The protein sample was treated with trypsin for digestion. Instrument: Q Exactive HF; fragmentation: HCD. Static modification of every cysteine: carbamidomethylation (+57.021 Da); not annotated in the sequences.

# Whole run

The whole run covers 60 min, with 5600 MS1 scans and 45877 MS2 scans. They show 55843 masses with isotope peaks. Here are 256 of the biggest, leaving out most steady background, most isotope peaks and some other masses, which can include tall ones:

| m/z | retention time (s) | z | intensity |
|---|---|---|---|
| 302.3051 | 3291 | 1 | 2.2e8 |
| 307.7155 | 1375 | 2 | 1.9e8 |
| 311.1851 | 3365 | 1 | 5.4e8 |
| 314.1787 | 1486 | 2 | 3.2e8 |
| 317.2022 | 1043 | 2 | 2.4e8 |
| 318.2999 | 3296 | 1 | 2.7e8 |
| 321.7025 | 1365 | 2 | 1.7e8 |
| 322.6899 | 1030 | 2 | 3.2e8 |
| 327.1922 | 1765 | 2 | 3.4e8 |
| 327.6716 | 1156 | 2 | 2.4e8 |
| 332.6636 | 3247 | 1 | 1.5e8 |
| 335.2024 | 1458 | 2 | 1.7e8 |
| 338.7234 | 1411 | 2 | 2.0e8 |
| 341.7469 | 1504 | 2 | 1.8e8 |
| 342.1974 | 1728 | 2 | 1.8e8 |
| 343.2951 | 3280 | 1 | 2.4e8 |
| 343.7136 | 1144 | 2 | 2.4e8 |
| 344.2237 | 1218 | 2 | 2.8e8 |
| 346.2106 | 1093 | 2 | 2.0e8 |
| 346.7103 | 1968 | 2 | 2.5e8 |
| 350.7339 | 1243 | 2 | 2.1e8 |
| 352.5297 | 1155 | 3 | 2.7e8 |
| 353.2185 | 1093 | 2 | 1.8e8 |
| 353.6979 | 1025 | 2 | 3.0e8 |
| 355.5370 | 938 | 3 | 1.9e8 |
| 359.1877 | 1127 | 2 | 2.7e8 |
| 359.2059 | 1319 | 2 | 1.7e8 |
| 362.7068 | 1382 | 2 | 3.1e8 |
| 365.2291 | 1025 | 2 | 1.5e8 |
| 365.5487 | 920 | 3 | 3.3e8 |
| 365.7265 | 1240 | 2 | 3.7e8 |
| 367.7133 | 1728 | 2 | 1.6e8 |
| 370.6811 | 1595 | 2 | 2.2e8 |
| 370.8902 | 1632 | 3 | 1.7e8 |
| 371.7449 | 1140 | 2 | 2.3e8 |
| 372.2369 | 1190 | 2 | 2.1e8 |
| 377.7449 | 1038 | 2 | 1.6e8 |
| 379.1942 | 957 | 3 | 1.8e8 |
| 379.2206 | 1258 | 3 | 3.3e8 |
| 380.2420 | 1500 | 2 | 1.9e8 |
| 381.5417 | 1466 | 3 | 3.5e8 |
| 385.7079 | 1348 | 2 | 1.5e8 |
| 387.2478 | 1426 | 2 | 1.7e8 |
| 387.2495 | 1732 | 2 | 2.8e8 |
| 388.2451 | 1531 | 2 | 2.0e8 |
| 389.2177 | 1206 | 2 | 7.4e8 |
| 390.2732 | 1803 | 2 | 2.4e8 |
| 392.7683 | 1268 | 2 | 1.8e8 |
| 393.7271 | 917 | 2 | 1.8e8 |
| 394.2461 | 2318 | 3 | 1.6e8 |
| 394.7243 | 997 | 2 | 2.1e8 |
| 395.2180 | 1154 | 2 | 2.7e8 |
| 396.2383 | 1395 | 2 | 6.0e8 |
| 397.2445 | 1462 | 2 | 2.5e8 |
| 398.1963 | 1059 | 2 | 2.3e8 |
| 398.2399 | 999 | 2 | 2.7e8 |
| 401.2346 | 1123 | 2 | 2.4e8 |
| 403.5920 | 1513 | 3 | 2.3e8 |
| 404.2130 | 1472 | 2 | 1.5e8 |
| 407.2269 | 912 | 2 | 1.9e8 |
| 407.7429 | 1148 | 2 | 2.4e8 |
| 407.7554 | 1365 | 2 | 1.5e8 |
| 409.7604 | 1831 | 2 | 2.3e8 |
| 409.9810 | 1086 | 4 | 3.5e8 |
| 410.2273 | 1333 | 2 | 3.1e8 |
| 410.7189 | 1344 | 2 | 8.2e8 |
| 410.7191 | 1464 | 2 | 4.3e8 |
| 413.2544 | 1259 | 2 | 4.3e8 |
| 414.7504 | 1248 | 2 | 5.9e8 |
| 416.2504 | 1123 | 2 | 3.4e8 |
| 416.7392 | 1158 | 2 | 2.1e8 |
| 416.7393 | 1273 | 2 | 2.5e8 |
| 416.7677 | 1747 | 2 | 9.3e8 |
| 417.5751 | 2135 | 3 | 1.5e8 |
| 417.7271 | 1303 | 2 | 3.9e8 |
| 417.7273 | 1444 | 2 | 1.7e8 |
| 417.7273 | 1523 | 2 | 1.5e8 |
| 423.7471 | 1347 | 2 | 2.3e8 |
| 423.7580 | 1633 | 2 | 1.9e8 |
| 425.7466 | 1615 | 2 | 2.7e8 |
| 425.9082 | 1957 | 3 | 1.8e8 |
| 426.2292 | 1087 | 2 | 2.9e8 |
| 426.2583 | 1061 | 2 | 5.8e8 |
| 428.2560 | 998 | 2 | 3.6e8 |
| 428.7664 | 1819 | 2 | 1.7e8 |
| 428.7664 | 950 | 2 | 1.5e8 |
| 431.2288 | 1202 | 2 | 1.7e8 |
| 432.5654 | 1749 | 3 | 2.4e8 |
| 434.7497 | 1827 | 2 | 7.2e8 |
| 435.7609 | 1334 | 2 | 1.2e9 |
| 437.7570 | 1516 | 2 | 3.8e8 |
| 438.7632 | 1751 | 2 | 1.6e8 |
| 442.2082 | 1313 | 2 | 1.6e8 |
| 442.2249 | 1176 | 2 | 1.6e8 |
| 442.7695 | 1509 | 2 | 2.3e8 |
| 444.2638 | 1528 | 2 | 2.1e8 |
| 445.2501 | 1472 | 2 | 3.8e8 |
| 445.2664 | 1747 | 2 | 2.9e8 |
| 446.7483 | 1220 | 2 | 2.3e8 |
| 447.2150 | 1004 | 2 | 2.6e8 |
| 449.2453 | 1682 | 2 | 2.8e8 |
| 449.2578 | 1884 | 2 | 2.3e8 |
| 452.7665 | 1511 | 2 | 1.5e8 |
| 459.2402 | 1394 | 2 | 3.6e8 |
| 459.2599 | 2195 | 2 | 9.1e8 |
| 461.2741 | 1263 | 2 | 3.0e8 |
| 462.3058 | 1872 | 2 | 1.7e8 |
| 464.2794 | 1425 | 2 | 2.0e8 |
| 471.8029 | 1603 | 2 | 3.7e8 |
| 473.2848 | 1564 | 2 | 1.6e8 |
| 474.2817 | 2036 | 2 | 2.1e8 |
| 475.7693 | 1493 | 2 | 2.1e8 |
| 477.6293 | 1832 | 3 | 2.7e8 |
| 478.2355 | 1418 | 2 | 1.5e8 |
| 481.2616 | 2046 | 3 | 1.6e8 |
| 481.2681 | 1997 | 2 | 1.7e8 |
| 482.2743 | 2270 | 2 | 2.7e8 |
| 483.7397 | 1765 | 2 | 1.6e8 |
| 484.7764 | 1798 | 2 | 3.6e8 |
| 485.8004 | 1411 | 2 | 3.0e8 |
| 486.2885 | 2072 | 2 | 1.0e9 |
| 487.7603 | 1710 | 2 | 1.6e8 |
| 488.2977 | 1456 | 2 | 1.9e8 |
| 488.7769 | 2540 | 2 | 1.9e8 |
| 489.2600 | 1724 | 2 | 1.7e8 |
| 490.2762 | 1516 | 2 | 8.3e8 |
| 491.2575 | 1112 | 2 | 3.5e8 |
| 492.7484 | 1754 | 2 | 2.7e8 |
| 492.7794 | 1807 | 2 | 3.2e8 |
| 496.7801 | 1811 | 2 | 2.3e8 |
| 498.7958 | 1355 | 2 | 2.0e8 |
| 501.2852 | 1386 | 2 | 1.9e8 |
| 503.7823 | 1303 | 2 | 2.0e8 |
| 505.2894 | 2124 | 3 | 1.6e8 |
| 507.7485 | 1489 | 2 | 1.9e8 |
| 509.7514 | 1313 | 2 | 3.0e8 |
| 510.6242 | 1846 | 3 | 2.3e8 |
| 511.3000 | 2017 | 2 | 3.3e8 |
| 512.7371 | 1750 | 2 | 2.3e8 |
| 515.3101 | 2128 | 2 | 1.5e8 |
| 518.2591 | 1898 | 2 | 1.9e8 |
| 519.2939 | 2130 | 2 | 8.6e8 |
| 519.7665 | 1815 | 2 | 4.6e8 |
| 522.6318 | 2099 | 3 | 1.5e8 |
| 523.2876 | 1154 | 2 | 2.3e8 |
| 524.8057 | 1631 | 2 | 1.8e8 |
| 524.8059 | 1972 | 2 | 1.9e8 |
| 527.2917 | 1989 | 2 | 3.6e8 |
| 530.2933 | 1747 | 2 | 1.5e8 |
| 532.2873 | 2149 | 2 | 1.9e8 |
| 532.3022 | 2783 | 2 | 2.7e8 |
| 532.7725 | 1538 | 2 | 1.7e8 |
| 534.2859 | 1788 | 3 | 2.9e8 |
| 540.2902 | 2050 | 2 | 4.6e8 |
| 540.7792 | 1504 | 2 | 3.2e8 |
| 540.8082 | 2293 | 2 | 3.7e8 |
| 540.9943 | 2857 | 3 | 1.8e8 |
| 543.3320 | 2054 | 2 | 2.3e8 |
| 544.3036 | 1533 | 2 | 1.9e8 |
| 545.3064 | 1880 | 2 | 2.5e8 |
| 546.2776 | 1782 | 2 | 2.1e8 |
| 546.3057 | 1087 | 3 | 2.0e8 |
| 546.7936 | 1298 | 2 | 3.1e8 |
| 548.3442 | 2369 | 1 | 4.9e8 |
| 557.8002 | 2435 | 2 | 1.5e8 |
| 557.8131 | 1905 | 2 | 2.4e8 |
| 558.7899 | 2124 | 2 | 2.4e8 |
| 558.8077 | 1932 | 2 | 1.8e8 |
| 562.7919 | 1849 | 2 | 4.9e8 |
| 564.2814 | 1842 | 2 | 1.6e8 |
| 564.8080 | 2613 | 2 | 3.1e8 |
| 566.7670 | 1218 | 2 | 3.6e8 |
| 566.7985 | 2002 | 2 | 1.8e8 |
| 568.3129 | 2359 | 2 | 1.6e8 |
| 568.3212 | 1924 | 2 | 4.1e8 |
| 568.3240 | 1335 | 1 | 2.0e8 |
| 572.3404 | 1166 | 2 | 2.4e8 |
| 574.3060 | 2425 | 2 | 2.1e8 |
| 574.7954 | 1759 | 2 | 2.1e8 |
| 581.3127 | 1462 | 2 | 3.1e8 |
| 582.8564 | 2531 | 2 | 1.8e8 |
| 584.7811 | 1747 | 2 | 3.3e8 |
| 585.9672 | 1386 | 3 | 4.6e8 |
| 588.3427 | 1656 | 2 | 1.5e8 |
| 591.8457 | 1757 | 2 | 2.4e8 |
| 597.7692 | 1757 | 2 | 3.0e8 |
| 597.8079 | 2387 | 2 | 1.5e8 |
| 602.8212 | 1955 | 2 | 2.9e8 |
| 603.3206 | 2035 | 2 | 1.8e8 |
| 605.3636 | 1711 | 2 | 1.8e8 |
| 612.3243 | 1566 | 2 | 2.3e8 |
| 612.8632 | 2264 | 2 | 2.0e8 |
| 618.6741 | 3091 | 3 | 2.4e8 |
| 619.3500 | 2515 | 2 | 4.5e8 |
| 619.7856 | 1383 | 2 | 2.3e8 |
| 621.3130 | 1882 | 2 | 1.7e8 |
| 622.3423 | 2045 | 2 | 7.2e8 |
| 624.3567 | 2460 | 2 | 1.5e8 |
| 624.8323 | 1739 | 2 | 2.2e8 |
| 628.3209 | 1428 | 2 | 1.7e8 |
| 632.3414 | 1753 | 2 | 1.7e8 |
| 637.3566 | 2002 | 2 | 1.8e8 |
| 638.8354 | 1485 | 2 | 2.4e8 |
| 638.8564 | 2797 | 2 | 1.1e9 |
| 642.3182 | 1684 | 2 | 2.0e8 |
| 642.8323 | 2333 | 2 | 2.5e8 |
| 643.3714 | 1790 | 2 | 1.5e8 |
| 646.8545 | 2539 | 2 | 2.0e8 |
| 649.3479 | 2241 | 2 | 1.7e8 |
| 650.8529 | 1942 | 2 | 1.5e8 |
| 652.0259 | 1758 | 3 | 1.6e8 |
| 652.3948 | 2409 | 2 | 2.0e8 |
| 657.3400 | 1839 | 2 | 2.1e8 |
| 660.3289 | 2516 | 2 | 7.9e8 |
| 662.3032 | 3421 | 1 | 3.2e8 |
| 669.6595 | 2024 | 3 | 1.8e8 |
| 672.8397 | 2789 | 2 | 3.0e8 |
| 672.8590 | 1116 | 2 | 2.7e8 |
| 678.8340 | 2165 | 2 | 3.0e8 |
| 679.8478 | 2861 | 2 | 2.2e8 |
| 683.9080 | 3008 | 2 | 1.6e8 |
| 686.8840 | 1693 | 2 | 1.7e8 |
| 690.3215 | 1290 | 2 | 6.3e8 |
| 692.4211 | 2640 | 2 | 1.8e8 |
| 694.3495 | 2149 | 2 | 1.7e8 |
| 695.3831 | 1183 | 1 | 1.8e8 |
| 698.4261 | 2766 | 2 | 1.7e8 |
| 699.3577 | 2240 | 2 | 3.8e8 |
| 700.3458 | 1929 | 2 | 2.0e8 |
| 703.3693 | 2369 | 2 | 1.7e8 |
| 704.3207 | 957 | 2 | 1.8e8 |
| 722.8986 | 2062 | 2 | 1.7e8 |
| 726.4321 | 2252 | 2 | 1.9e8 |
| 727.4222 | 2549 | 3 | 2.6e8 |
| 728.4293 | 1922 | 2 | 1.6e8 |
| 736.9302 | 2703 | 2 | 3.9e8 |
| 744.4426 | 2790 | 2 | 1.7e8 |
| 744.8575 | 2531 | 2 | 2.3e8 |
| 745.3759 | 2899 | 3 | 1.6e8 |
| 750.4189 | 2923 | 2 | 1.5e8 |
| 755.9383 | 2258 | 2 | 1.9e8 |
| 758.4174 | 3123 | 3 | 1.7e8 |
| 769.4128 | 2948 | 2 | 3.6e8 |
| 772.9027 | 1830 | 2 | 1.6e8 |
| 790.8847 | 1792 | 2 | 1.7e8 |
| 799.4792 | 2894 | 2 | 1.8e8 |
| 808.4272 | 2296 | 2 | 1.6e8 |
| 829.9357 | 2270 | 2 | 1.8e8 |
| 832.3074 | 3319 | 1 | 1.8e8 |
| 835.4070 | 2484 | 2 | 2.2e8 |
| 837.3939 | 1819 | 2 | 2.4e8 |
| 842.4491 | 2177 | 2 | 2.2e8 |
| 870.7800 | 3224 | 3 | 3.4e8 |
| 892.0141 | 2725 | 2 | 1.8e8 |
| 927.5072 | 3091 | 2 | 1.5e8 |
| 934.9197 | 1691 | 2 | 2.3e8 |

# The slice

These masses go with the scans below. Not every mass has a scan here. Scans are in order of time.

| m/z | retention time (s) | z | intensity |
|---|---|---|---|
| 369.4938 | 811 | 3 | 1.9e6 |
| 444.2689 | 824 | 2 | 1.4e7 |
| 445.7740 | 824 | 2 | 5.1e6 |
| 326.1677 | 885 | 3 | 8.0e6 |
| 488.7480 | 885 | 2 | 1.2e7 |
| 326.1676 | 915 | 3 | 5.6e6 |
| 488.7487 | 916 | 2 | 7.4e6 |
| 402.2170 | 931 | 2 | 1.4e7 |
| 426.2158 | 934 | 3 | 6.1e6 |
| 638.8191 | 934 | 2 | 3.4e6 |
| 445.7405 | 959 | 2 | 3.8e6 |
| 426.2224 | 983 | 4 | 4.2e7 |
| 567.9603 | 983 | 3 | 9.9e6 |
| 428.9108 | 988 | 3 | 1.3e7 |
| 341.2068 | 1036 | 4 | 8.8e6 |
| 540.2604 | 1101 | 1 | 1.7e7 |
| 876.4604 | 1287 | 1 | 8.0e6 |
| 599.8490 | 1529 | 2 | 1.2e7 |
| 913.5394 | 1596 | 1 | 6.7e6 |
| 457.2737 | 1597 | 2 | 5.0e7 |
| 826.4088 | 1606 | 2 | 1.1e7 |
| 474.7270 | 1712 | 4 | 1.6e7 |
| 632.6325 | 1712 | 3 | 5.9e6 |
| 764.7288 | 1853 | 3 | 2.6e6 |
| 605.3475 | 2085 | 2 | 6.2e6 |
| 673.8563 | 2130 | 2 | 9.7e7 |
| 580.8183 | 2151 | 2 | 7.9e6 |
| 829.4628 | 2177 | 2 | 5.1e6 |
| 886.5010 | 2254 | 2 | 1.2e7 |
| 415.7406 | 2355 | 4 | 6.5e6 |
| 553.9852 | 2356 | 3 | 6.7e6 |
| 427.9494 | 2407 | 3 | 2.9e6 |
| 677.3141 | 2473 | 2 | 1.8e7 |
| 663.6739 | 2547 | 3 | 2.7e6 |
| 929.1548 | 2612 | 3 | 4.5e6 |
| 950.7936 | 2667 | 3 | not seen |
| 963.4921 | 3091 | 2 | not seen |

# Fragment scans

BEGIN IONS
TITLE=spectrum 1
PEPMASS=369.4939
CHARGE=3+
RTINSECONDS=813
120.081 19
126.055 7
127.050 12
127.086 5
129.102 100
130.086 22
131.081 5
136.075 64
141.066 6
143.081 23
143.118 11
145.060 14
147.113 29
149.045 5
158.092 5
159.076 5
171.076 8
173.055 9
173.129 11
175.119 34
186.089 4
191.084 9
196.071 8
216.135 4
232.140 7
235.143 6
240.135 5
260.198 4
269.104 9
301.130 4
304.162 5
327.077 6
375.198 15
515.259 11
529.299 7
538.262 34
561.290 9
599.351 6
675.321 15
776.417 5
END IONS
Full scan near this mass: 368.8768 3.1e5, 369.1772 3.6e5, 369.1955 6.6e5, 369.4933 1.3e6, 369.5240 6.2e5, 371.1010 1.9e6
Labelled peaks: 175.119 -> y1 +R, 304.162 -> y2 +E, 375.198 -> y3 +A, 538.262 -> y4 +Y, 675.321 -> y5 +H, 173.055 -> b2 +DG, 158.092 -> y1-NH3, 145.060 -> a2, 186.089 -> GGA internal, 136.075 -> Imm-Y
Top candidate: DGGAMHYAER
P(correct): 0.99

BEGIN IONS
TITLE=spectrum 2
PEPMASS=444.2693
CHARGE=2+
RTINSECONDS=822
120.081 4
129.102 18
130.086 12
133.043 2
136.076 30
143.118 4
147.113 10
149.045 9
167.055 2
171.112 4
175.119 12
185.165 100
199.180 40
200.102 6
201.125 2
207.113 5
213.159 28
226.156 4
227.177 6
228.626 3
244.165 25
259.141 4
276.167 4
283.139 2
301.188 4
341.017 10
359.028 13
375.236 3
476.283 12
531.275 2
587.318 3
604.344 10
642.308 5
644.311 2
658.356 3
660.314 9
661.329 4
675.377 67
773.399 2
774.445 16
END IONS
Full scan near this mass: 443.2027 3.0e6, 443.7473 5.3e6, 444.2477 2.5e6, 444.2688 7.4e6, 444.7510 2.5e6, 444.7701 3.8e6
Labelled peaks: 175.119 -> y1 +R, 276.167 -> y2 +T, 375.236 -> y3 +V, 476.283 -> y4 +T, 604.344 -> y5 +Q, 675.377 -> y6 +A, 774.445 -> y7 +V, 213.159 -> b2 +IV, 259.141 -> y2-NH3, 587.318 -> y5-NH3, 658.356 -> y6-NH3, 185.165 -> a2, 143.118 -> VA-CO internal, 171.112 -> VA internal, 200.102 -> AQ internal, 201.125 -> TV internal
Top candidate: IVAQTVTR
P(correct): 0.99

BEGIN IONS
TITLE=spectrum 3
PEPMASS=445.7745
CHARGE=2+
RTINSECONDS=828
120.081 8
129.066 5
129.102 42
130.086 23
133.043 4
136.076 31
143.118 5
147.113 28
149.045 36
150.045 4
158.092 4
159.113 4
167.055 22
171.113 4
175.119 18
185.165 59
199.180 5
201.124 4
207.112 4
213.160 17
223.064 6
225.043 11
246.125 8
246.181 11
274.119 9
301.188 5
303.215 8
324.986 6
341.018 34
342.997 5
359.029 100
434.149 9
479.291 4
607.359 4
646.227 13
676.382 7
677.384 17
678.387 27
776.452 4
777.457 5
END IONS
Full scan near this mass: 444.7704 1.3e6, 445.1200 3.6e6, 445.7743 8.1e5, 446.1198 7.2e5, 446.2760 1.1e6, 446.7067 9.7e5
Labelled peaks: nothing assigned
Top candidate: no peptide assigned

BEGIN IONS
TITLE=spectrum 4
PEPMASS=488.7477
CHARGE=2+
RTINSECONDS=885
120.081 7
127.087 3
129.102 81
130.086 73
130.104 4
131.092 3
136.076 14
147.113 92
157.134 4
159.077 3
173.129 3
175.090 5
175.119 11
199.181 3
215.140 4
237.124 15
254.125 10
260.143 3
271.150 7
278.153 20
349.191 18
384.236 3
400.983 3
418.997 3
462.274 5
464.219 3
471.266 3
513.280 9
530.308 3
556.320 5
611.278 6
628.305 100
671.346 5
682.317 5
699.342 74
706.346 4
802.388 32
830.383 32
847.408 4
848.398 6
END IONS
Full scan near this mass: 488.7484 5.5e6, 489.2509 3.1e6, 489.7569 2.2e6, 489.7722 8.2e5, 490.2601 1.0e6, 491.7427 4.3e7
Labelled peaks: 147.113 -> y1 +K, 278.153 -> y2 +M, 349.191 -> y3 +A, 464.219 -> y4 +D, 706.346 -> y6 +LE, 271.150 -> b2 +NR, 384.236 -> b3 +L, 513.280 -> b4 +E, 628.305 -> b5 +D, 699.342 -> b6 +A, 830.383 -> b7 +M, 129.102 -> y1-H2O, 130.086 -> y1-NH3, 260.143 -> y2-H2O, 254.125 -> b2-NH3, 611.278 -> b5-NH3, 682.317 -> b6-NH3, 671.346 -> a6, 802.388 -> a7, 130.104 -> y1-H2O M+1
Top candidate: NRLEDAMK
P(correct): 0.99

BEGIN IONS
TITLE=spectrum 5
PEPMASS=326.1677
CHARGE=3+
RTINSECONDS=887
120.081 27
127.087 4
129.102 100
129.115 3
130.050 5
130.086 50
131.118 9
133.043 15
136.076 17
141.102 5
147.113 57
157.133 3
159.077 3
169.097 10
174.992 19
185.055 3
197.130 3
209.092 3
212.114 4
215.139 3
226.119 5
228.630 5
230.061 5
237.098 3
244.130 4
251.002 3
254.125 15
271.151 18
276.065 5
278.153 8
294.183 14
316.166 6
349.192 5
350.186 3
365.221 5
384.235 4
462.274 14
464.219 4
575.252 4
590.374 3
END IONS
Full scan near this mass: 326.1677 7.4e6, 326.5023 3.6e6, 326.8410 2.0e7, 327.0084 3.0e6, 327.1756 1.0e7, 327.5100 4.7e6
Same neutral mass as scan 4, in a different charge state and at about the same time. Shared peaks include scan 4's b2, b3, y1, y2, y3 and y4.
Labelled peaks: 147.113 -> y1 +K, 278.153 -> y2 +M, 349.192 -> y3 +A, 464.219 -> y4 +D, 271.151 -> b2 +NR, 384.235 -> b3 +L, 129.102 -> y1-H2O, 130.086 -> y1-NH3, 575.252 -> y5-H2O, 254.125 -> b2-NH3, 129.115 -> Imm-R
Top candidate: NRLEDAMK
P(correct): 0.99

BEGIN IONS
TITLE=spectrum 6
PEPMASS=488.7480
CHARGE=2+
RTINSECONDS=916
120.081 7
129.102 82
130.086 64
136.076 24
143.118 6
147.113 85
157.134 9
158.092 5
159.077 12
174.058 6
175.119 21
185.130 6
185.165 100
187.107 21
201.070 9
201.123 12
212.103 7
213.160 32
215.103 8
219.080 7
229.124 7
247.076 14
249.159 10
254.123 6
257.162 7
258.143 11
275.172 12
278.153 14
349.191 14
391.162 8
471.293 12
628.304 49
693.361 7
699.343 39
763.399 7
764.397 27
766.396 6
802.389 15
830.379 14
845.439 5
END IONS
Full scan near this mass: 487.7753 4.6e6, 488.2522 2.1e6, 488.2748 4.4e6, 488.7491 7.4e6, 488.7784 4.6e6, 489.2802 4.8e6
The same neutral mass as scan 5, in a different charge state and at about the same time. Recurring here: scan 5's y1, y2 and y3.
Labelled peaks: 147.113 -> y1 +K, 278.153 -> y2 +M, 349.191 -> y3 +A, 628.304 -> b5, 699.343 -> b6 +A, 830.379 -> b7 +M, 129.102 -> y1-H2O, 130.086 -> y1-NH3, 254.123 -> b2-NH3, 802.389 -> a7
Top candidate: NRLEDAMK
P(correct): 0.90

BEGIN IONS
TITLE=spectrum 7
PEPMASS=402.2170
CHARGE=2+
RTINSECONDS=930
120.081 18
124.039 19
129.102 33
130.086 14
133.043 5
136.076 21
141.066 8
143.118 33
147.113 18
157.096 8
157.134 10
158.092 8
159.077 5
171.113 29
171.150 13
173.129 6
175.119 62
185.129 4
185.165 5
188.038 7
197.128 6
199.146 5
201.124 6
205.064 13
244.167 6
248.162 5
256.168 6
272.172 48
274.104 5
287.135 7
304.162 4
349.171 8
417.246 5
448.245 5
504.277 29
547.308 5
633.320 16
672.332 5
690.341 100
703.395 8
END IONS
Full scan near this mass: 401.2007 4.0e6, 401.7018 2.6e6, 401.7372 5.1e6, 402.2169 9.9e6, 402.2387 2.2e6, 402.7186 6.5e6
Labelled peaks: 175.119 -> y1 +R, 304.162 -> y2 +E, 417.246 -> y3 +L, 504.277 -> y4 +S, 633.320 -> y5 +E, 690.341 -> y6 +G, 171.113 -> b2 +IG, 158.092 -> y1-NH3, 287.135 -> y2-NH3, 672.332 -> y6-H2O, 143.118 -> a2, 173.129 -> SL-CO internal, 201.124 -> SL internal, 274.104 -> GES internal
Top candidate: IGESLER
P(correct): 0.99

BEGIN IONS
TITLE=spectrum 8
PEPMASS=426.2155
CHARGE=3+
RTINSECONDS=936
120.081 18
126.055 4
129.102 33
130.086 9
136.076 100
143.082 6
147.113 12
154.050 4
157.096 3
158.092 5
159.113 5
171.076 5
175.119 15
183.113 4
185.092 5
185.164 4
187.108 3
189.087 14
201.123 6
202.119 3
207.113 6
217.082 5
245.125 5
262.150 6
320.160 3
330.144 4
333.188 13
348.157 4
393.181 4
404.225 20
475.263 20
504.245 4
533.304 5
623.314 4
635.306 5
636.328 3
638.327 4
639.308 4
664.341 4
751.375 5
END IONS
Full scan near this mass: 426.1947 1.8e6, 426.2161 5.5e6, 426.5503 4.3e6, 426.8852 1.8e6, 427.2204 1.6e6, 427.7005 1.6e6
Labelled peaks: 175.119 -> y1 +R, 262.150 -> y2 +S, 333.188 -> y3 +A, 404.225 -> y4 +A, 475.263 -> y5 +A, 638.327 -> y6 +Y, 639.308 -> b5, 320.160 -> b5++, 158.092 -> y1-NH3, 245.125 -> y2-NH3, 393.181 -> b6-NH3++, 143.082 -> AA internal, 157.096 -> PS-CO internal, 185.092 -> PS internal, 330.144 -> PSY-H2O internal, 348.157 -> PSY internal, 136.076 -> Imm-Y
Top candidate: YKPSYYAAASR
P(correct): 0.99

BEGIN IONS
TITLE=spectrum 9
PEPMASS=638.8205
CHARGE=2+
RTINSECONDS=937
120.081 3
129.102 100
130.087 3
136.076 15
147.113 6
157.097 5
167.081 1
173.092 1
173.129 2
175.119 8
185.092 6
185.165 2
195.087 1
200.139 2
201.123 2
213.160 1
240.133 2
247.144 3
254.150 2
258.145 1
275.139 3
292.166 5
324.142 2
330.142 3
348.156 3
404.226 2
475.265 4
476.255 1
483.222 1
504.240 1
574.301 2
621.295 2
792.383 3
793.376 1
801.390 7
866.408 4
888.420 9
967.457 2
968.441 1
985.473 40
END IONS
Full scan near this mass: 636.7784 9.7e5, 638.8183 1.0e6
Same neutral mass as scan 8, at another charge and at about the same time. Recurring here: scan 8's y1, y4 and y5.
Labelled peaks: 175.119 -> y1 +R, 404.226 -> y4 +AAS, 475.265 -> y5 +A, 801.390 -> y7 +YY, 888.420 -> y8 +S, 985.473 -> y9 +P, 292.166 -> b2 +YK, 476.255 -> b4 +PS, 967.457 -> y9-H2O, 968.441 -> y9-NH3, 275.139 -> b2-NH3, 348.156 -> PSY internal, 136.076 -> Imm-Y
Top candidate: YKPSYYAAASR
P(correct): 0.99

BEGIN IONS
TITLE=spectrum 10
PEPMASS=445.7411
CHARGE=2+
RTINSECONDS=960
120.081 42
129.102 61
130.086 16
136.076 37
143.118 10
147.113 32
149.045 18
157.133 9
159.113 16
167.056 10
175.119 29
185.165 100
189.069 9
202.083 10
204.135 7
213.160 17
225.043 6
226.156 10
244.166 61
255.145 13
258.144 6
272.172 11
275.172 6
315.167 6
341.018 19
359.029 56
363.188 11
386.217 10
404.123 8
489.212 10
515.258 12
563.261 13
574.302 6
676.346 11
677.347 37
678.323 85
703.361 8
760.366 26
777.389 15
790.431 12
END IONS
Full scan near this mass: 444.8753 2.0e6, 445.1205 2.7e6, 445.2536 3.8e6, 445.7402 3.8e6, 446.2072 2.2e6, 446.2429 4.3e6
Labelled peaks: 175.119 -> y1 +R, 272.172 -> y2 +P, 386.217 -> y3 +N, 515.258 -> y4 +E, 678.323 -> y5 +Y, 777.389 -> y6 +V, 213.160 -> b2 +LV, 255.145 -> y2-NH3, 760.366 -> y6-NH3, 185.165 -> a2, 136.076 -> Imm-Y
Top candidate: LVYENPR
P(correct): 0.99

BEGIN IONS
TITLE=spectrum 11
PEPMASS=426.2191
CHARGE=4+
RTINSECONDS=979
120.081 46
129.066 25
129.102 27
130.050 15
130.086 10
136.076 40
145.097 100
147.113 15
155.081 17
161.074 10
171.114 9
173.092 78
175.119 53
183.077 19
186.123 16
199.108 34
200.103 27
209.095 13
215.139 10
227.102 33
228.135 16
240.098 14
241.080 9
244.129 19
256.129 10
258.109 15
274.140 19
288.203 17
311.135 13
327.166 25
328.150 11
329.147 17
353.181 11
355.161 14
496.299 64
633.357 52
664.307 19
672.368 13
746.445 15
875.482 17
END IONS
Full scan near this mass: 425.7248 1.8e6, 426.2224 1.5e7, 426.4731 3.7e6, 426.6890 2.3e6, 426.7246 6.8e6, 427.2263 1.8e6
Labelled peaks: 175.119 -> y1 +R, 288.203 -> y2 +I, 496.299 -> y4 +AH, 633.357 -> y5 +H, 746.445 -> y6 +I, 875.482 -> y7 +E, 173.092 -> b2 +TA, 274.140 -> b3 +T, 155.081 -> b2-H2O, 256.129 -> b3-H2O, 353.181 -> b4-H2O, 145.097 -> a2, 171.114 -> TP-CO internal, 199.108 -> TP internal, 200.103 -> QA internal, 227.102 -> PE internal, 240.098 -> EQ-H2O internal, 258.109 -> EQ internal, 311.135 -> EQA-H2O internal, 328.150 -> TPE internal, 329.147 -> EQA internal, 355.161 -> PEQ internal
Top candidate: TATPEQAQEIHAHIR
P(correct): 0.90

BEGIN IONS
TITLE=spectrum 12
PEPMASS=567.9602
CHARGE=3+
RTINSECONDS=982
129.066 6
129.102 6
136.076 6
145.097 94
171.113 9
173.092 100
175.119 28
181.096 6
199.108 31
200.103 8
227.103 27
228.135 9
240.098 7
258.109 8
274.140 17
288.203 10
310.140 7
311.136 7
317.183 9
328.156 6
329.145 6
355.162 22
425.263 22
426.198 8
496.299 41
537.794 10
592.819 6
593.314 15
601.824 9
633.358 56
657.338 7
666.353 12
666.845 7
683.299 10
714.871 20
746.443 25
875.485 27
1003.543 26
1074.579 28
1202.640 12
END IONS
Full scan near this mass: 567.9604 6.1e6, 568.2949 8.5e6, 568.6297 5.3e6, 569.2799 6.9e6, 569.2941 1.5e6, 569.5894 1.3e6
Same neutral mass as scan 11, at another charge and at about the same time. The peaks in common include that scan's b2, b3, y1, y2, y4, y5, y6 and y7.
Labelled peaks: 175.119 -> y1 +R, 288.203 -> y2 +I, 425.263 -> y3 +H, 496.299 -> y4 +A, 633.358 -> y5 +H, 317.183 -> y5++, 746.443 -> y6 +I, 875.485 -> y7 +E, 1003.543 -> y8 +Q, 1074.579 -> y9 +A, 537.794 -> y9++, 1202.640 -> y10 +Q, 601.824 -> y10++, 714.871 -> y12++ +PE, 173.092 -> b2 +TA, 274.140 -> b3 +T, 592.819 -> y10-H2O++, 593.314 -> y10-NH3++, 657.338 -> y11-H2O++, 145.097 -> a2, 171.113 -> TP-CO internal, 181.096 -> TP-H2O internal, 199.108 -> TP internal, 200.103 -> QA internal, 227.103 -> PE internal, 240.098 -> EQ-H2O internal, 258.109 -> EQ internal, 311.136 -> EQA-H2O internal, 329.145 -> EQA internal, 355.162 -> PEQ internal, 426.198 -> PEQA internal, 683.299 -> PEQAQE internal
Top candidate: TATPEQAQEIHAHIR
P(correct): 0.99

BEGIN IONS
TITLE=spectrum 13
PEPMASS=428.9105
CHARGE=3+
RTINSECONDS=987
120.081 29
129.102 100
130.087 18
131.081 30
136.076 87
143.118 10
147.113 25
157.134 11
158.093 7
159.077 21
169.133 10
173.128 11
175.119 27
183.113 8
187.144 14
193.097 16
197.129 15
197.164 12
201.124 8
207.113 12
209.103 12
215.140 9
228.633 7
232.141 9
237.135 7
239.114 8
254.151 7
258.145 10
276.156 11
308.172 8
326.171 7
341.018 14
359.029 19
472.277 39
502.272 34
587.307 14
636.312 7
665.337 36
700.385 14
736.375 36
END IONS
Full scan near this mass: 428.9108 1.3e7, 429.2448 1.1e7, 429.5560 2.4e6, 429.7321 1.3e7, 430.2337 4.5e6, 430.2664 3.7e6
Labelled peaks: 175.119 -> y1 +R, 232.141 -> y2 +G, 502.272 -> y5 +GNV, 665.337 -> y6 +Y, 736.375 -> y7 +A, 158.093 -> y1-NH3, 308.172 -> GIH internal, 136.076 -> Imm-Y
Top candidate: KLGIHAYGNVGR
P(correct): 0.90

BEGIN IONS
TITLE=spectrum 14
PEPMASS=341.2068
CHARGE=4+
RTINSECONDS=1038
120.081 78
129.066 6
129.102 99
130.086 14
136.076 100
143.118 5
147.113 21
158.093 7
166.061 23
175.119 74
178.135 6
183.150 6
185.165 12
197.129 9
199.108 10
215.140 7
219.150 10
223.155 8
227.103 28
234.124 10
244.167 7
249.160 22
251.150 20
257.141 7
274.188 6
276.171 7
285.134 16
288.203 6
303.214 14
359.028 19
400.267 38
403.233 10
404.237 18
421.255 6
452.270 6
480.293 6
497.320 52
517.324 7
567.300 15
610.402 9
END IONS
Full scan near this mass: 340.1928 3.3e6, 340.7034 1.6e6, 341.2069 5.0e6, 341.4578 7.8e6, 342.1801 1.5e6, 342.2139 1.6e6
Labelled peaks: 175.119 -> y1 +R, 303.214 -> y2 +K, 400.267 -> y3 +P, 497.320 -> y4 +P, 610.402 -> y5 +L, 251.150 -> b2 +IH, 158.093 -> y1-NH3, 480.293 -> y4-NH3, 223.155 -> a2, 120.081 -> Imm-F
Top candidate: IHFKPELPPKR
P(correct): 0.99

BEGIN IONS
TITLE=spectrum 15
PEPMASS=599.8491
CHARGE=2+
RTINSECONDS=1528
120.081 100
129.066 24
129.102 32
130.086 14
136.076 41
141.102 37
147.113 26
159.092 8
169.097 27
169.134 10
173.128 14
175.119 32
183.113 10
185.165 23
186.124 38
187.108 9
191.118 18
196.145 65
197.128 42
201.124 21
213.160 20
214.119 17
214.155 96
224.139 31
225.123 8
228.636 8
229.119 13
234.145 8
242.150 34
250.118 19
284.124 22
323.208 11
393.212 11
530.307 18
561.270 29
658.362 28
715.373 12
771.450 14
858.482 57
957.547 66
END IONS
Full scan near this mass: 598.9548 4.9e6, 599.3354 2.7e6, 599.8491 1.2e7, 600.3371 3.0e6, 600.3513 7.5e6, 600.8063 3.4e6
Labelled peaks: 175.119 -> y1 +R, 530.307 -> y4 +NQL, 658.362 -> y5 +Q, 771.450 -> y6 +L, 858.482 -> y7 +S, 957.547 -> y8 +V, 242.150 -> b2 +QI, 224.139 -> b2-H2O, 225.123 -> b2-NH3, 323.208 -> b3-H2O, 214.155 -> a2
Top candidate: QIVSLQNQLR
P(correct): 0.99

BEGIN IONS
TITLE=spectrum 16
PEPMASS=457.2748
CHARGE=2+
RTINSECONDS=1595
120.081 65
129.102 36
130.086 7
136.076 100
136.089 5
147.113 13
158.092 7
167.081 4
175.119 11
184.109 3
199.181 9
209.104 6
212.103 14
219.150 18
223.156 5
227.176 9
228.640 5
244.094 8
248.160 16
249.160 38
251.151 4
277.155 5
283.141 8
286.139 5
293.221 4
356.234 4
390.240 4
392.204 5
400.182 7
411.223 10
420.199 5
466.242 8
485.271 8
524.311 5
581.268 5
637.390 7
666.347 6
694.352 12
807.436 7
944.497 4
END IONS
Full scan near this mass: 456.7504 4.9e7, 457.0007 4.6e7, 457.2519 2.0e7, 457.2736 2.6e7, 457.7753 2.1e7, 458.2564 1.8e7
Labelled peaks: 147.113 -> y1 +K, 248.160 -> y2 +T, 411.223 -> y3 +Y, 524.311 -> y4 +I, 637.390 -> y5 +I, 277.155 -> b2 +YI, 390.240 -> b3 +I, 129.102 -> y1-H2O, 130.086 -> y1-NH3, 249.160 -> a2, 199.181 -> II-CO internal, 227.176 -> II internal, 136.076 -> Imm-Y
Top candidate: YIIIYTK
P(correct): 0.98
Probable second peptide in the scan: LKNEIPNAHILDQYR, 4+, precursor 456.75. Ions: 175.119 -> y1, 466.242 -> y3, 485.271 -> b4, 581.268 -> y4, 694.352 -> y5, 807.436 -> y6, 944.497 -> y7

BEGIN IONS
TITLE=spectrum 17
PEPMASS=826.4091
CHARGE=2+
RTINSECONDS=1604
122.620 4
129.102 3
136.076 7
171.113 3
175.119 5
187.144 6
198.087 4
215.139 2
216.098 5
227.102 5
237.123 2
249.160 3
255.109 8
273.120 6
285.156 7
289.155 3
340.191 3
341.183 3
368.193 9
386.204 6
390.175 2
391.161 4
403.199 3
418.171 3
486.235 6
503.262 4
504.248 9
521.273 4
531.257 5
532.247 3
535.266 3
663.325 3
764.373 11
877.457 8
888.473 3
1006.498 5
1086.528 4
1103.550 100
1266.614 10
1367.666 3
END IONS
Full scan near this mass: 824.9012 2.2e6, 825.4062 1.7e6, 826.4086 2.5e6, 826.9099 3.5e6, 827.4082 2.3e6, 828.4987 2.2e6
Labelled peaks: 175.119 -> y1 +R, 535.266 -> y4 +MQT, 663.325 -> y5 +Q, 764.373 -> y6 +T, 877.457 -> y7 +I, 1006.498 -> y8 +E, 1103.550 -> y9 +P, 1266.614 -> y10 +Y, 1367.666 -> y11 +T, 171.113 -> b2 +LG, 285.156 -> b3 +N, 386.204 -> b4 +T, 1086.528 -> y9-NH3, 368.193 -> b4-H2O, 531.257 -> b5-H2O, 187.144 -> IT-CO internal, 198.087 -> NT-H2O internal, 215.139 -> IT internal, 216.098 -> NT internal, 227.102 -> PE internal, 255.109 -> GNT-H2O internal, 273.120 -> GNT internal, 136.076 -> Imm-Y
Top candidate: LGNTYPEITQMQTR
P(correct): 0.99

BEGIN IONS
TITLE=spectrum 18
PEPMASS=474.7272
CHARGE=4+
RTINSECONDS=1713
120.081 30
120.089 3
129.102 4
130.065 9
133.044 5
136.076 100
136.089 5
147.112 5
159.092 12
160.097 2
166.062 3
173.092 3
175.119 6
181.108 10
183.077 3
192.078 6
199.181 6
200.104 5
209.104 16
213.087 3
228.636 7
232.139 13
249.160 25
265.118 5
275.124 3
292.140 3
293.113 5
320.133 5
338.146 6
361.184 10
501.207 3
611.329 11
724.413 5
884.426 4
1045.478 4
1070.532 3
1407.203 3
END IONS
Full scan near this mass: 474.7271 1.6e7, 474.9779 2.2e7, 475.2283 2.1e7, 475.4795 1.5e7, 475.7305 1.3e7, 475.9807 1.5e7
Labelled peaks: 175.119 -> y1 +R, 232.139 -> y2 +G, 361.184 -> y3 +E, 611.329 -> y5 +HI, 724.413 -> y6 +L, 1070.532 -> y8 +WC, 228.636 -> y4-H2O++, 249.160 -> a2, 181.108 -> AH-CO internal, 209.104 -> AH internal, 213.087 -> PD internal, 265.118 -> YE-CO internal, 293.113 -> YE internal, 320.133 -> EAH-H2O internal, 338.146 -> EAH internal, 501.207 -> YEAH internal, 133.044 -> Imm-C(cam), 136.076 -> Imm-Y, 159.092 -> Imm-W
Top candidate: LYEAHPDWCLHIEGR
P(correct): 0.99

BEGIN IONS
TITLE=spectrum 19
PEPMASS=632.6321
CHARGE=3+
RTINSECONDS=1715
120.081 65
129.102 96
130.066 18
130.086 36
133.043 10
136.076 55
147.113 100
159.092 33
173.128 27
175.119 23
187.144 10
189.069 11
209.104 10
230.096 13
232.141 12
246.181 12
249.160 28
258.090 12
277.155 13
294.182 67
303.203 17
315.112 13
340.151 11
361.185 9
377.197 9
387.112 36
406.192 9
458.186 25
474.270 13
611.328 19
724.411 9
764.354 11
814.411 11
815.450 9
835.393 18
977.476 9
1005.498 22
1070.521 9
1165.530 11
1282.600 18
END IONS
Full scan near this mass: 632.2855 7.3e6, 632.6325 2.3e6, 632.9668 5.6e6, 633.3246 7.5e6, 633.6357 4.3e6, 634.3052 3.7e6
The same neutral mass as scan 18, in a different charge state and at about the same time. Shared peaks include scan 18's y1, y2, y3, y5, y6 and y8.
Labelled peaks: 175.119 -> y1 +R, 232.141 -> y2 +G, 361.185 -> y3 +E, 474.270 -> y4 +I, 611.328 -> y5 +H, 724.411 -> y6 +L, 1070.521 -> y8 +WC, 1282.600 -> y10 +PD, 277.155 -> b2 +LY, 249.160 -> a2, 133.043 -> Imm-C(cam), 136.076 -> Imm-Y, 159.092 -> Imm-W
Top candidate: LYEAHPDWCLHIEGR
P(correct): 0.99

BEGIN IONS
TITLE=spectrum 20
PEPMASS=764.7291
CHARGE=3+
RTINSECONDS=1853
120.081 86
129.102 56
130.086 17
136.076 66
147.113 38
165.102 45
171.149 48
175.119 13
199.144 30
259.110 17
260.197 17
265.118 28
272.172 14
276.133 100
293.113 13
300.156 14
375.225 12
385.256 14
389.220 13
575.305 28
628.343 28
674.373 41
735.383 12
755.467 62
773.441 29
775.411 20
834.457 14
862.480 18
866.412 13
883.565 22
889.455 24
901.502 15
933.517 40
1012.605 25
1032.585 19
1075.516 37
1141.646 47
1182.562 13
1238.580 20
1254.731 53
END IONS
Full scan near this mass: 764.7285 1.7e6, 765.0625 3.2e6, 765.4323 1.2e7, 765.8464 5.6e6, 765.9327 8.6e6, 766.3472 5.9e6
Labelled peaks: 147.113 -> y1 +K, 375.225 -> y3 +VE, 575.305 -> y5 +AE, 674.373 -> y6 +V, 773.441 -> y7 +V, 901.502 -> y9 +GA, 199.144 -> b2 +VV, 862.480 -> b8, 933.517 -> b9 +A, 1032.585 -> b10 +V, 129.102 -> y1-H2O, 130.086 -> y1-NH3, 171.149 -> a2, 300.156 -> LGE internal
Top candidate: VVLGEHNLAVEDDGAVVAEVEK
P(correct): 0.90
Probable second peptide in the scan: FQIEEKPVEGLLK, 2+, precursor 765.43. Ions: 260.197 -> y2, 276.133 -> b2, 389.220 -> b3, 755.467 -> y7, 883.565 -> y8, 1012.605 -> y9, 1141.646 -> y10, 1254.731 -> y11

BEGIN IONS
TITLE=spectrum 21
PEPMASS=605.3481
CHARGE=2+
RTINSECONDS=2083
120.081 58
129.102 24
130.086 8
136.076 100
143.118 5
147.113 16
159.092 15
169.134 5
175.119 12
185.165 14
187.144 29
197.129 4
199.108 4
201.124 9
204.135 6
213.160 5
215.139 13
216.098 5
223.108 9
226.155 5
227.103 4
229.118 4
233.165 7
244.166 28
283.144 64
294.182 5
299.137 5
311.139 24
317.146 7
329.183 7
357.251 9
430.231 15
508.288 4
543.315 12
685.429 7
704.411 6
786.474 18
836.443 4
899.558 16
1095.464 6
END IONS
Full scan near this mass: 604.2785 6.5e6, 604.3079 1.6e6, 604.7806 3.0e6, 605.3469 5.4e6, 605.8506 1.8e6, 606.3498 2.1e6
Labelled peaks: 147.113 -> y1 +K, 244.166 -> y2 +P, 357.251 -> y3 +L, 685.429 -> y6 +SQI, 786.474 -> y7 +T, 899.558 -> y8 +I, 311.139 -> b2 +YF, 129.102 -> y1-H2O, 130.086 -> y1-NH3, 226.155 -> y2-H2O, 283.144 -> a2, 187.144 -> IT-CO internal, 197.129 -> IT-H2O internal, 215.139 -> IT internal, 216.098 -> SQ internal, 299.137 -> TSQ-H2O internal, 317.146 -> TSQ internal, 329.183 -> SQI internal, 430.231 -> ITSQ internal, 120.081 -> Imm-F, 136.076 -> Imm-Y
Top candidate: YFITSQILPK
P(correct): 0.99

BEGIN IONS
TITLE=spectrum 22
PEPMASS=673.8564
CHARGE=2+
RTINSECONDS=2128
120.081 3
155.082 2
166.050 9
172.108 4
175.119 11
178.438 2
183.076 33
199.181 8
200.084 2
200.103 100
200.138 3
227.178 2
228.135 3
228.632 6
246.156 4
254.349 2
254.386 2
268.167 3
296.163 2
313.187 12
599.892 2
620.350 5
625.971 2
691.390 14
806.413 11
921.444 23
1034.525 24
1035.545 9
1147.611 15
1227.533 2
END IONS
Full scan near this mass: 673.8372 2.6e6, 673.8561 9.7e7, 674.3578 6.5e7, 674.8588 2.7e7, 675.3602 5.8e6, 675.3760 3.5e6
Labelled peaks: 175.119 -> y1 +R, 246.156 -> y2 +A, 620.350 -> y5 +FNL, 691.390 -> y6 +A, 806.413 -> y7 +D, 921.444 -> y8 +D, 1034.525 -> y9 +I, 1147.611 -> y10 +I, 200.103 -> b2 +AQ, 313.187 -> b3 +I, 183.076 -> b2-NH3, 296.163 -> b3-NH3, 172.108 -> a2, 200.138 -> NL-CO internal, 228.135 -> NL internal, 120.081 -> Imm-F
Top candidate: AQIIDDAFNLAR
P(correct): 0.99

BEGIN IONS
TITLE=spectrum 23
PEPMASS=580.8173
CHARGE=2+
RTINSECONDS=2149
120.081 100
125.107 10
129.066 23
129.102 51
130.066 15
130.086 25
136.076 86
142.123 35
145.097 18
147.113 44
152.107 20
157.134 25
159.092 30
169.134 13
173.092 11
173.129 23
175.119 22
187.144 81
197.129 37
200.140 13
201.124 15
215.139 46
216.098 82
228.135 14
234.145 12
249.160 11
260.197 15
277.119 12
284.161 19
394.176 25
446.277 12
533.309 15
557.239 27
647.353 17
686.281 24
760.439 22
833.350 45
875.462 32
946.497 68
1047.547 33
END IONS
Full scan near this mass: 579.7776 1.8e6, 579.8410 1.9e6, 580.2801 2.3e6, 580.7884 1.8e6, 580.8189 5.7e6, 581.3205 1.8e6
Labelled peaks: 147.113 -> y1 +K, 260.197 -> y2 +L, 446.277 -> y3 +W, 533.309 -> y4 +S, 647.353 -> y5 +N, 760.439 -> y6 +L, 875.462 -> y7 +D, 946.497 -> y8 +A, 1047.547 -> y9 +T, 215.139 -> b2 +LT, 129.102 -> y1-H2O, 130.086 -> y1-NH3, 197.129 -> b2-H2O, 187.144 -> a2, 159.092 -> Imm-W
Top candidate: LTADLNSWLK
P(correct): 0.99

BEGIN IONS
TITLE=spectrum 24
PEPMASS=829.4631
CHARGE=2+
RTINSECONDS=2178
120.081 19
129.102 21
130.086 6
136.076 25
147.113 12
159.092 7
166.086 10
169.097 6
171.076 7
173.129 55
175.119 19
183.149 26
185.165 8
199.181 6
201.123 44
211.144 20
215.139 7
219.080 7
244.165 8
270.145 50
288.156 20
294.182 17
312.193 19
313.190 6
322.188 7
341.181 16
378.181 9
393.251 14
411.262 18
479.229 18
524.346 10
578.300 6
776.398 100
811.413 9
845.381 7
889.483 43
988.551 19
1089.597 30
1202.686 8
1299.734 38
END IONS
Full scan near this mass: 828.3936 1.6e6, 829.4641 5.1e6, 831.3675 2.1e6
Labelled peaks: 147.113 -> y1 +K, 378.181 -> y3 +CA, 479.229 -> y4 +T, 578.300 -> y5 +V, 776.398 -> y7 +PT, 889.483 -> y8 +L, 988.551 -> y9 +V, 1089.597 -> y10 +T, 1202.686 -> y11 +L, 1299.734 -> y12 +P, 201.123 -> b2 +SL, 288.156 -> b3 +S, 129.102 -> y1-H2O, 130.086 -> y1-NH3, 270.145 -> b3-H2O, 341.181 -> b4-H2O, 173.129 -> a2, 169.097 -> AP internal, 183.149 -> PL-CO internal, 211.144 -> PL internal, 215.139 -> LT internal, 294.182 -> PLT-H2O internal, 312.193 -> PLT internal, 411.262 -> PLTV internal, 524.346 -> PLTVL internal
Top candidate: SLSAPLTVLPTVTCAK
P(correct): 0.99

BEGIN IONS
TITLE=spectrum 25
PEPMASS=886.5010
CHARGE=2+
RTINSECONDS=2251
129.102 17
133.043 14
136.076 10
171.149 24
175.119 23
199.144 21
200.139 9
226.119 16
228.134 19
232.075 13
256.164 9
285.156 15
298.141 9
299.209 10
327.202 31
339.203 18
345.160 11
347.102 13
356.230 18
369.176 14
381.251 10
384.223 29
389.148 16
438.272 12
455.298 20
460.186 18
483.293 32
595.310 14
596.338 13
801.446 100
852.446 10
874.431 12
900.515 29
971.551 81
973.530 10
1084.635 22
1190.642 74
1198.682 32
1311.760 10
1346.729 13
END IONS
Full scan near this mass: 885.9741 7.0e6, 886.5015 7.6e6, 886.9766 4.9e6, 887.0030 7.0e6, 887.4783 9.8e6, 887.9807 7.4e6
Labelled peaks: 595.310 -> y5, 852.446 -> y8 +SAV, 1190.642 -> y11 +PQL, 1346.729 -> y13 +GV, 199.144 -> b2 +VV, 327.202 -> b4 +AG, 483.293 -> b6 +VG, 129.102 -> y1-H2O, 200.139 -> y2-H2O, 299.209 -> y3-H2O, 171.149 -> a2, 455.298 -> a6, 228.134 -> VAG internal, 256.164 -> VGV internal, 285.156 -> AGVG internal, 339.203 -> PQL internal, 438.272 -> VPQL internal, 596.338 -> PQLSAV internal, 136.076 -> Imm-Y
Top candidate: VVAGVGVPQLSAVYDVAK
P(correct): 0.90
Probable second peptide in the scan: LDCALNIAVPSSELIR, 2+, precursor 885.97. Ions: 175.119 -> y1, 389.148 -> b3, 460.186 -> b4, 801.446 -> y7, 900.515 -> y8, 971.551 -> y9, 1084.635 -> y10, 1198.682 -> y11, 1311.760 -> y12

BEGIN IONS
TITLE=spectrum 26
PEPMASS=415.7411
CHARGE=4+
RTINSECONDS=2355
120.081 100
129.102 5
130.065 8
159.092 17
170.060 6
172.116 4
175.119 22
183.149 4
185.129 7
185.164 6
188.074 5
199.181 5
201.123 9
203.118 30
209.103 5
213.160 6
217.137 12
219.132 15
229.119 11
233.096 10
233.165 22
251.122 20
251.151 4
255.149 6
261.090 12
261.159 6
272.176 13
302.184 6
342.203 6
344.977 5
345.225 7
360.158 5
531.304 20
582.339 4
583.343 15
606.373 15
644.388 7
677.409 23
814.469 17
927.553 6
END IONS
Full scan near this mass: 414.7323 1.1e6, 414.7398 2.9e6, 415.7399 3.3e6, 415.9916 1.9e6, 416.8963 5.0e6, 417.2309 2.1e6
Labelled peaks: 175.119 -> y1 +R, 606.373 -> y5, 677.409 -> y6 +A, 814.469 -> y7 +H, 927.553 -> y8 +L, 261.159 -> b2 +IF, 233.165 -> a2, 185.164 -> VL-CO internal, 201.123 -> EV-CO internal, 209.103 -> HA internal, 213.160 -> VL internal, 229.119 -> EV internal, 233.096 -> ME-CO internal, 251.151 -> LH internal, 261.090 -> ME internal, 342.203 -> EVL internal, 360.158 -> MEV internal, 120.081 -> Imm-F
Top candidate: IFMEVLLHAGVFKR
P(correct): 0.90

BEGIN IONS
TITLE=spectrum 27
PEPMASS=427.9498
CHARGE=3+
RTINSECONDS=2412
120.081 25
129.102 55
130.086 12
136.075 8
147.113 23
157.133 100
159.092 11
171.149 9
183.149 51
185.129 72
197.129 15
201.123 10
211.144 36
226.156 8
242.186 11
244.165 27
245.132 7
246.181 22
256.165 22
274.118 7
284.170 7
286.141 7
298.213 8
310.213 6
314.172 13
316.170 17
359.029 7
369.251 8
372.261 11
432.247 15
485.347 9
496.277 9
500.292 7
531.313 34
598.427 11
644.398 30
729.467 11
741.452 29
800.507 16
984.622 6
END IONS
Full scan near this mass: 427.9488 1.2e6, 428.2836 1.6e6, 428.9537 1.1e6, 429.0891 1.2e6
Labelled peaks: 147.113 -> y1 +K, 244.165 -> y2 +P, 372.261 -> y3 +K, 485.347 -> y4 +L, 598.427 -> y5 +L, 729.467 -> y6 +M, 800.507 -> y7 +A, 984.622 -> y9 +AI, 185.129 -> b2 +IA, 298.213 -> b3 +I, 369.251 -> b4 +A, 129.102 -> y1-H2O, 130.086 -> y1-NH3, 226.156 -> y2-H2O, 157.133 -> a2, 256.165 -> AIA internal, 316.170 -> IAM internal
Top candidate: IAIAIAMLLKPK
P(correct): 0.99

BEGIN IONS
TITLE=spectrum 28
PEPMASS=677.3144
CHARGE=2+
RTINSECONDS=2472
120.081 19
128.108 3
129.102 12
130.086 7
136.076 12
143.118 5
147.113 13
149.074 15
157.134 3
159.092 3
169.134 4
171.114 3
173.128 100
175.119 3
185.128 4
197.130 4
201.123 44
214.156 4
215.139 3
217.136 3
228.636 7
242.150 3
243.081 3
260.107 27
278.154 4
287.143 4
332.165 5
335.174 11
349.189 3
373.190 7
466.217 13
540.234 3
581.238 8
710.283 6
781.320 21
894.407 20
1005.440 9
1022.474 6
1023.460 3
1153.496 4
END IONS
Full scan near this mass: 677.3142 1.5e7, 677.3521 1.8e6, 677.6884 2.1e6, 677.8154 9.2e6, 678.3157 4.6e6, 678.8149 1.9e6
Labelled peaks: 147.113 -> y1 +K, 278.154 -> y2 +M, 335.174 -> y3 +G, 466.217 -> y4 +M, 581.238 -> y5 +D, 710.283 -> y6 +E, 781.320 -> y7 +A, 894.407 -> y8 +L, 1022.474 -> y9 +Q, 1153.496 -> y10 +M, 201.123 -> b2 +SL, 332.165 -> b3 +M, 129.102 -> y1-H2O, 130.086 -> y1-NH3, 1005.440 -> y9-NH3, 173.128 -> a2, 157.134 -> LA-CO internal, 185.128 -> LA internal, 214.156 -> QL-CO internal, 242.150 -> QL internal, 260.107 -> MQ internal, 373.190 -> LMQ internal
Top candidate: SLMQLAEDMGMK
P(correct): 0.99

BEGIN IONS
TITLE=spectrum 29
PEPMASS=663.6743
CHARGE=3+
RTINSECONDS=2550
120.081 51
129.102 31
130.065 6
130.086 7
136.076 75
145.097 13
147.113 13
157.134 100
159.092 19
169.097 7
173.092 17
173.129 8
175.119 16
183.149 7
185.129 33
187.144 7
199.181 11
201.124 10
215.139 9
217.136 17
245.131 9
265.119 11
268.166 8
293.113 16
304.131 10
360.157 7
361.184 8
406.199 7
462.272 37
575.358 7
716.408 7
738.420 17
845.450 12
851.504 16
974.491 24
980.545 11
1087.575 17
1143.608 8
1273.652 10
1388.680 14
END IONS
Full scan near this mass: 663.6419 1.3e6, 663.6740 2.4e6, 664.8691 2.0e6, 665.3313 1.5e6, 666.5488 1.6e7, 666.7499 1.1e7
Labelled peaks: 175.119 -> y1 +R, 361.184 -> y3 +GE, 716.408 -> y6 +NKL, 845.450 -> y7 +E, 974.491 -> y8 +E, 1087.575 -> y9 +L, 1273.652 -> y10 +W, 1388.680 -> y11 +D, 185.129 -> b2 +AI, 268.166 -> b3-H2O, 157.134 -> a2, 304.131 -> TAM internal, 360.157 -> MID internal, 159.092 -> Imm-W
Top candidate: AITAMIDWLEENKLGER
P(correct): 0.99
Probable second peptide in the scan: ALYEIYLPAFK, 2+, precursor 664.37. Ions: 147.113 -> y1, 462.272 -> y4, 575.358 -> y5, 738.420 -> y6, 851.504 -> y7, 980.545 -> y8, 1143.608 -> y9

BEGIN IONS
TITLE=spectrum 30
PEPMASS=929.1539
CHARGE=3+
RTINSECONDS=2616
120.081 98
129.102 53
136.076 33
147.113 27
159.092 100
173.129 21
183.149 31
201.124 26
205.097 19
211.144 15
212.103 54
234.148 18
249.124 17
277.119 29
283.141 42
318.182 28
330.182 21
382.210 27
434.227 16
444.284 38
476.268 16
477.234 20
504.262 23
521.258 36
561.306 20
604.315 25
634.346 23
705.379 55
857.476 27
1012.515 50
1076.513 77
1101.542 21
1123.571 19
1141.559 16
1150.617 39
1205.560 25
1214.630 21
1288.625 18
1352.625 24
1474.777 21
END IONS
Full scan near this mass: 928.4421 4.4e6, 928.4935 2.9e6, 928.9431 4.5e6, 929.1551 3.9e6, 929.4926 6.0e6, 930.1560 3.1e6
Labelled peaks: 147.113 -> y1 +K, 434.227 -> y4 +TGE, 521.258 -> y5 +S, 634.346 -> y6 +L, 705.379 -> y7 +A, 1123.571 -> y10 +N(deam)FR, 201.124 -> b2 +VT, 477.234 -> b4 +FE, 1150.617 -> b10, 129.102 -> y1-H2O, 330.182 -> b3-H2O, 173.129 -> a2, 120.081 -> Imm-F
Top candidate: VTFELFADKVPITAEN(deam)FRALSTGEK as its M+1 isotope
P(correct): 0.90

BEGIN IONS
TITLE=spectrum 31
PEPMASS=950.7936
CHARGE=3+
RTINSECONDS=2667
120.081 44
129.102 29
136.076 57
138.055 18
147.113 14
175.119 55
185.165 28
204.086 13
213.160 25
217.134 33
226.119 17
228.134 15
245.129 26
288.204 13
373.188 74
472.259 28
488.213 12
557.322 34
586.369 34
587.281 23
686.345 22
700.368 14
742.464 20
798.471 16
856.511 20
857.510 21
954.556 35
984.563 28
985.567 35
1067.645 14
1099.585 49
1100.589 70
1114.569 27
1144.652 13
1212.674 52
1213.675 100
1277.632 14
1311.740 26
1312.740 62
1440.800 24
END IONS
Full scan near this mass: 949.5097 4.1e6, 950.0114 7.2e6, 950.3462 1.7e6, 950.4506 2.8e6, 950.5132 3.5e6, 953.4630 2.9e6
Labelled peaks: 175.119 -> y1 +R, 557.322 -> y4 +PVW, 798.471 -> y6 +QI, 954.556 -> y8 +GV, 1067.645 -> y9 +L, 136.076 -> Imm-Y
Top candidate: EALCNSLQSYADACQALGVQIPVWR as its M+1 isotope
P(correct): 0.50
Other candidates: EALCN(deam)SLQSYADACQALGVQIPVWR (0.05)

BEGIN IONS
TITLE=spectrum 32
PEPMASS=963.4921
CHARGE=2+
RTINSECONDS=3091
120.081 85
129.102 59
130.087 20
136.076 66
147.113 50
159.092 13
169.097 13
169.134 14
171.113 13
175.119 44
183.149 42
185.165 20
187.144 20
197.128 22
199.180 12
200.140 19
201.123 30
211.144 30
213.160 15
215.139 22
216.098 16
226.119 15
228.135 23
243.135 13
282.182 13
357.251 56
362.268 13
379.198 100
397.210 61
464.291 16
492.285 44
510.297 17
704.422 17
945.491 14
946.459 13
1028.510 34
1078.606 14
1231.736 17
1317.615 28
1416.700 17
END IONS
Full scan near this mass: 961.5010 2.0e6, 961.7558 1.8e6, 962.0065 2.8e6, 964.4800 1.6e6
Labelled peaks: 147.113 -> y1 +K, 1028.510 -> y8, 1317.615 -> y11 +GTM, 1416.700 -> y12 +V, 397.210 -> b4, 510.297 -> b5 +I, 129.102 -> y1-H2O, 130.087 -> y1-NH3, 379.198 -> b4-H2O, 492.285 -> b5-H2O, 185.165 -> IV-CO internal, 187.144 -> LT-CO internal, 197.128 -> LT-H2O internal, 213.160 -> IV internal, 215.139 -> LT internal, 243.135 -> LE internal, 120.081 -> Imm-F, 136.076 -> Imm-Y
Top candidate: (pyro)-QALTIVGTMPFTYMLEK
P(correct): 0.90

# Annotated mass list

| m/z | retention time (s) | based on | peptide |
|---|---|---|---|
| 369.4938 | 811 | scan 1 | DGGAMHYAER |
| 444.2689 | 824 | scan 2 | IVAQTVTR |
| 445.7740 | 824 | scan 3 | unknown |
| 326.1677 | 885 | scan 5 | NRLEDAMK |
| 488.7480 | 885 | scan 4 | NRLEDAMK |
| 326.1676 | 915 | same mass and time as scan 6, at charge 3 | NRLEDAMK |
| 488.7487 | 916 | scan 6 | NRLEDAMK |
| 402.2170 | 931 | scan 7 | IGESLER |
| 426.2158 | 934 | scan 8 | YKPSYYAAASR |
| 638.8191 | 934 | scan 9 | YKPSYYAAASR |
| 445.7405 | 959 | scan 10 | LVYENPR |
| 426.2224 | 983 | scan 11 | TATPEQAQEIHAHIR |
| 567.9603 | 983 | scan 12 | TATPEQAQEIHAHIR |
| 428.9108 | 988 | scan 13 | KLGIHAYGNVGR |
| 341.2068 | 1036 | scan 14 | IHFKPELPPKR |
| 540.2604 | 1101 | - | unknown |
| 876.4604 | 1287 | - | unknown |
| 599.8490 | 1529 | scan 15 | QIVSLQNQLR |
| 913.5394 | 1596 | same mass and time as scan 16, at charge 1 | YIIIYTK |
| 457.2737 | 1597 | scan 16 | YIIIYTK |
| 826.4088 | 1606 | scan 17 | LGNTYPEITQMQTR |
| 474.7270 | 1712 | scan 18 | LYEAHPDWCLHIEGR |
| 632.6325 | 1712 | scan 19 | LYEAHPDWCLHIEGR |
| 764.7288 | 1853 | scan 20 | VVLGEHNLAVEDDGAVVAEVEK |
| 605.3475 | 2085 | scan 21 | YFITSQILPK |
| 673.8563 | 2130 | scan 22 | AQIIDDAFNLAR |
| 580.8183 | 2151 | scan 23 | LTADLNSWLK |
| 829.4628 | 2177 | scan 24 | SLSAPLTVLPTVTCAK |
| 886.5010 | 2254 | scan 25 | VVAGVGVPQLSAVYDVAK |
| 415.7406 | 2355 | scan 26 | IFMEVLLHAGVFKR |
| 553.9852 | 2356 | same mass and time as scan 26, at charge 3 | IFMEVLLHAGVFKR |
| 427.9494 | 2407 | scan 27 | IAIAIAMLLKPK |
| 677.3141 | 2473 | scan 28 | SLMQLAEDMGMK |
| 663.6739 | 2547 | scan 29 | AITAMIDWLEENKLGER |
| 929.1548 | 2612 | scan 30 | VTFELFADKVPITAEN(deam)FRALSTGEK as its M+1 isotope |
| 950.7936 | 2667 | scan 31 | EALCNSLQSYADACQALGVQIPVWR as its M+1 isotope (uncertain) |
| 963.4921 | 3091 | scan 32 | (pyro)-QALTIVGTMPFTYMLEK |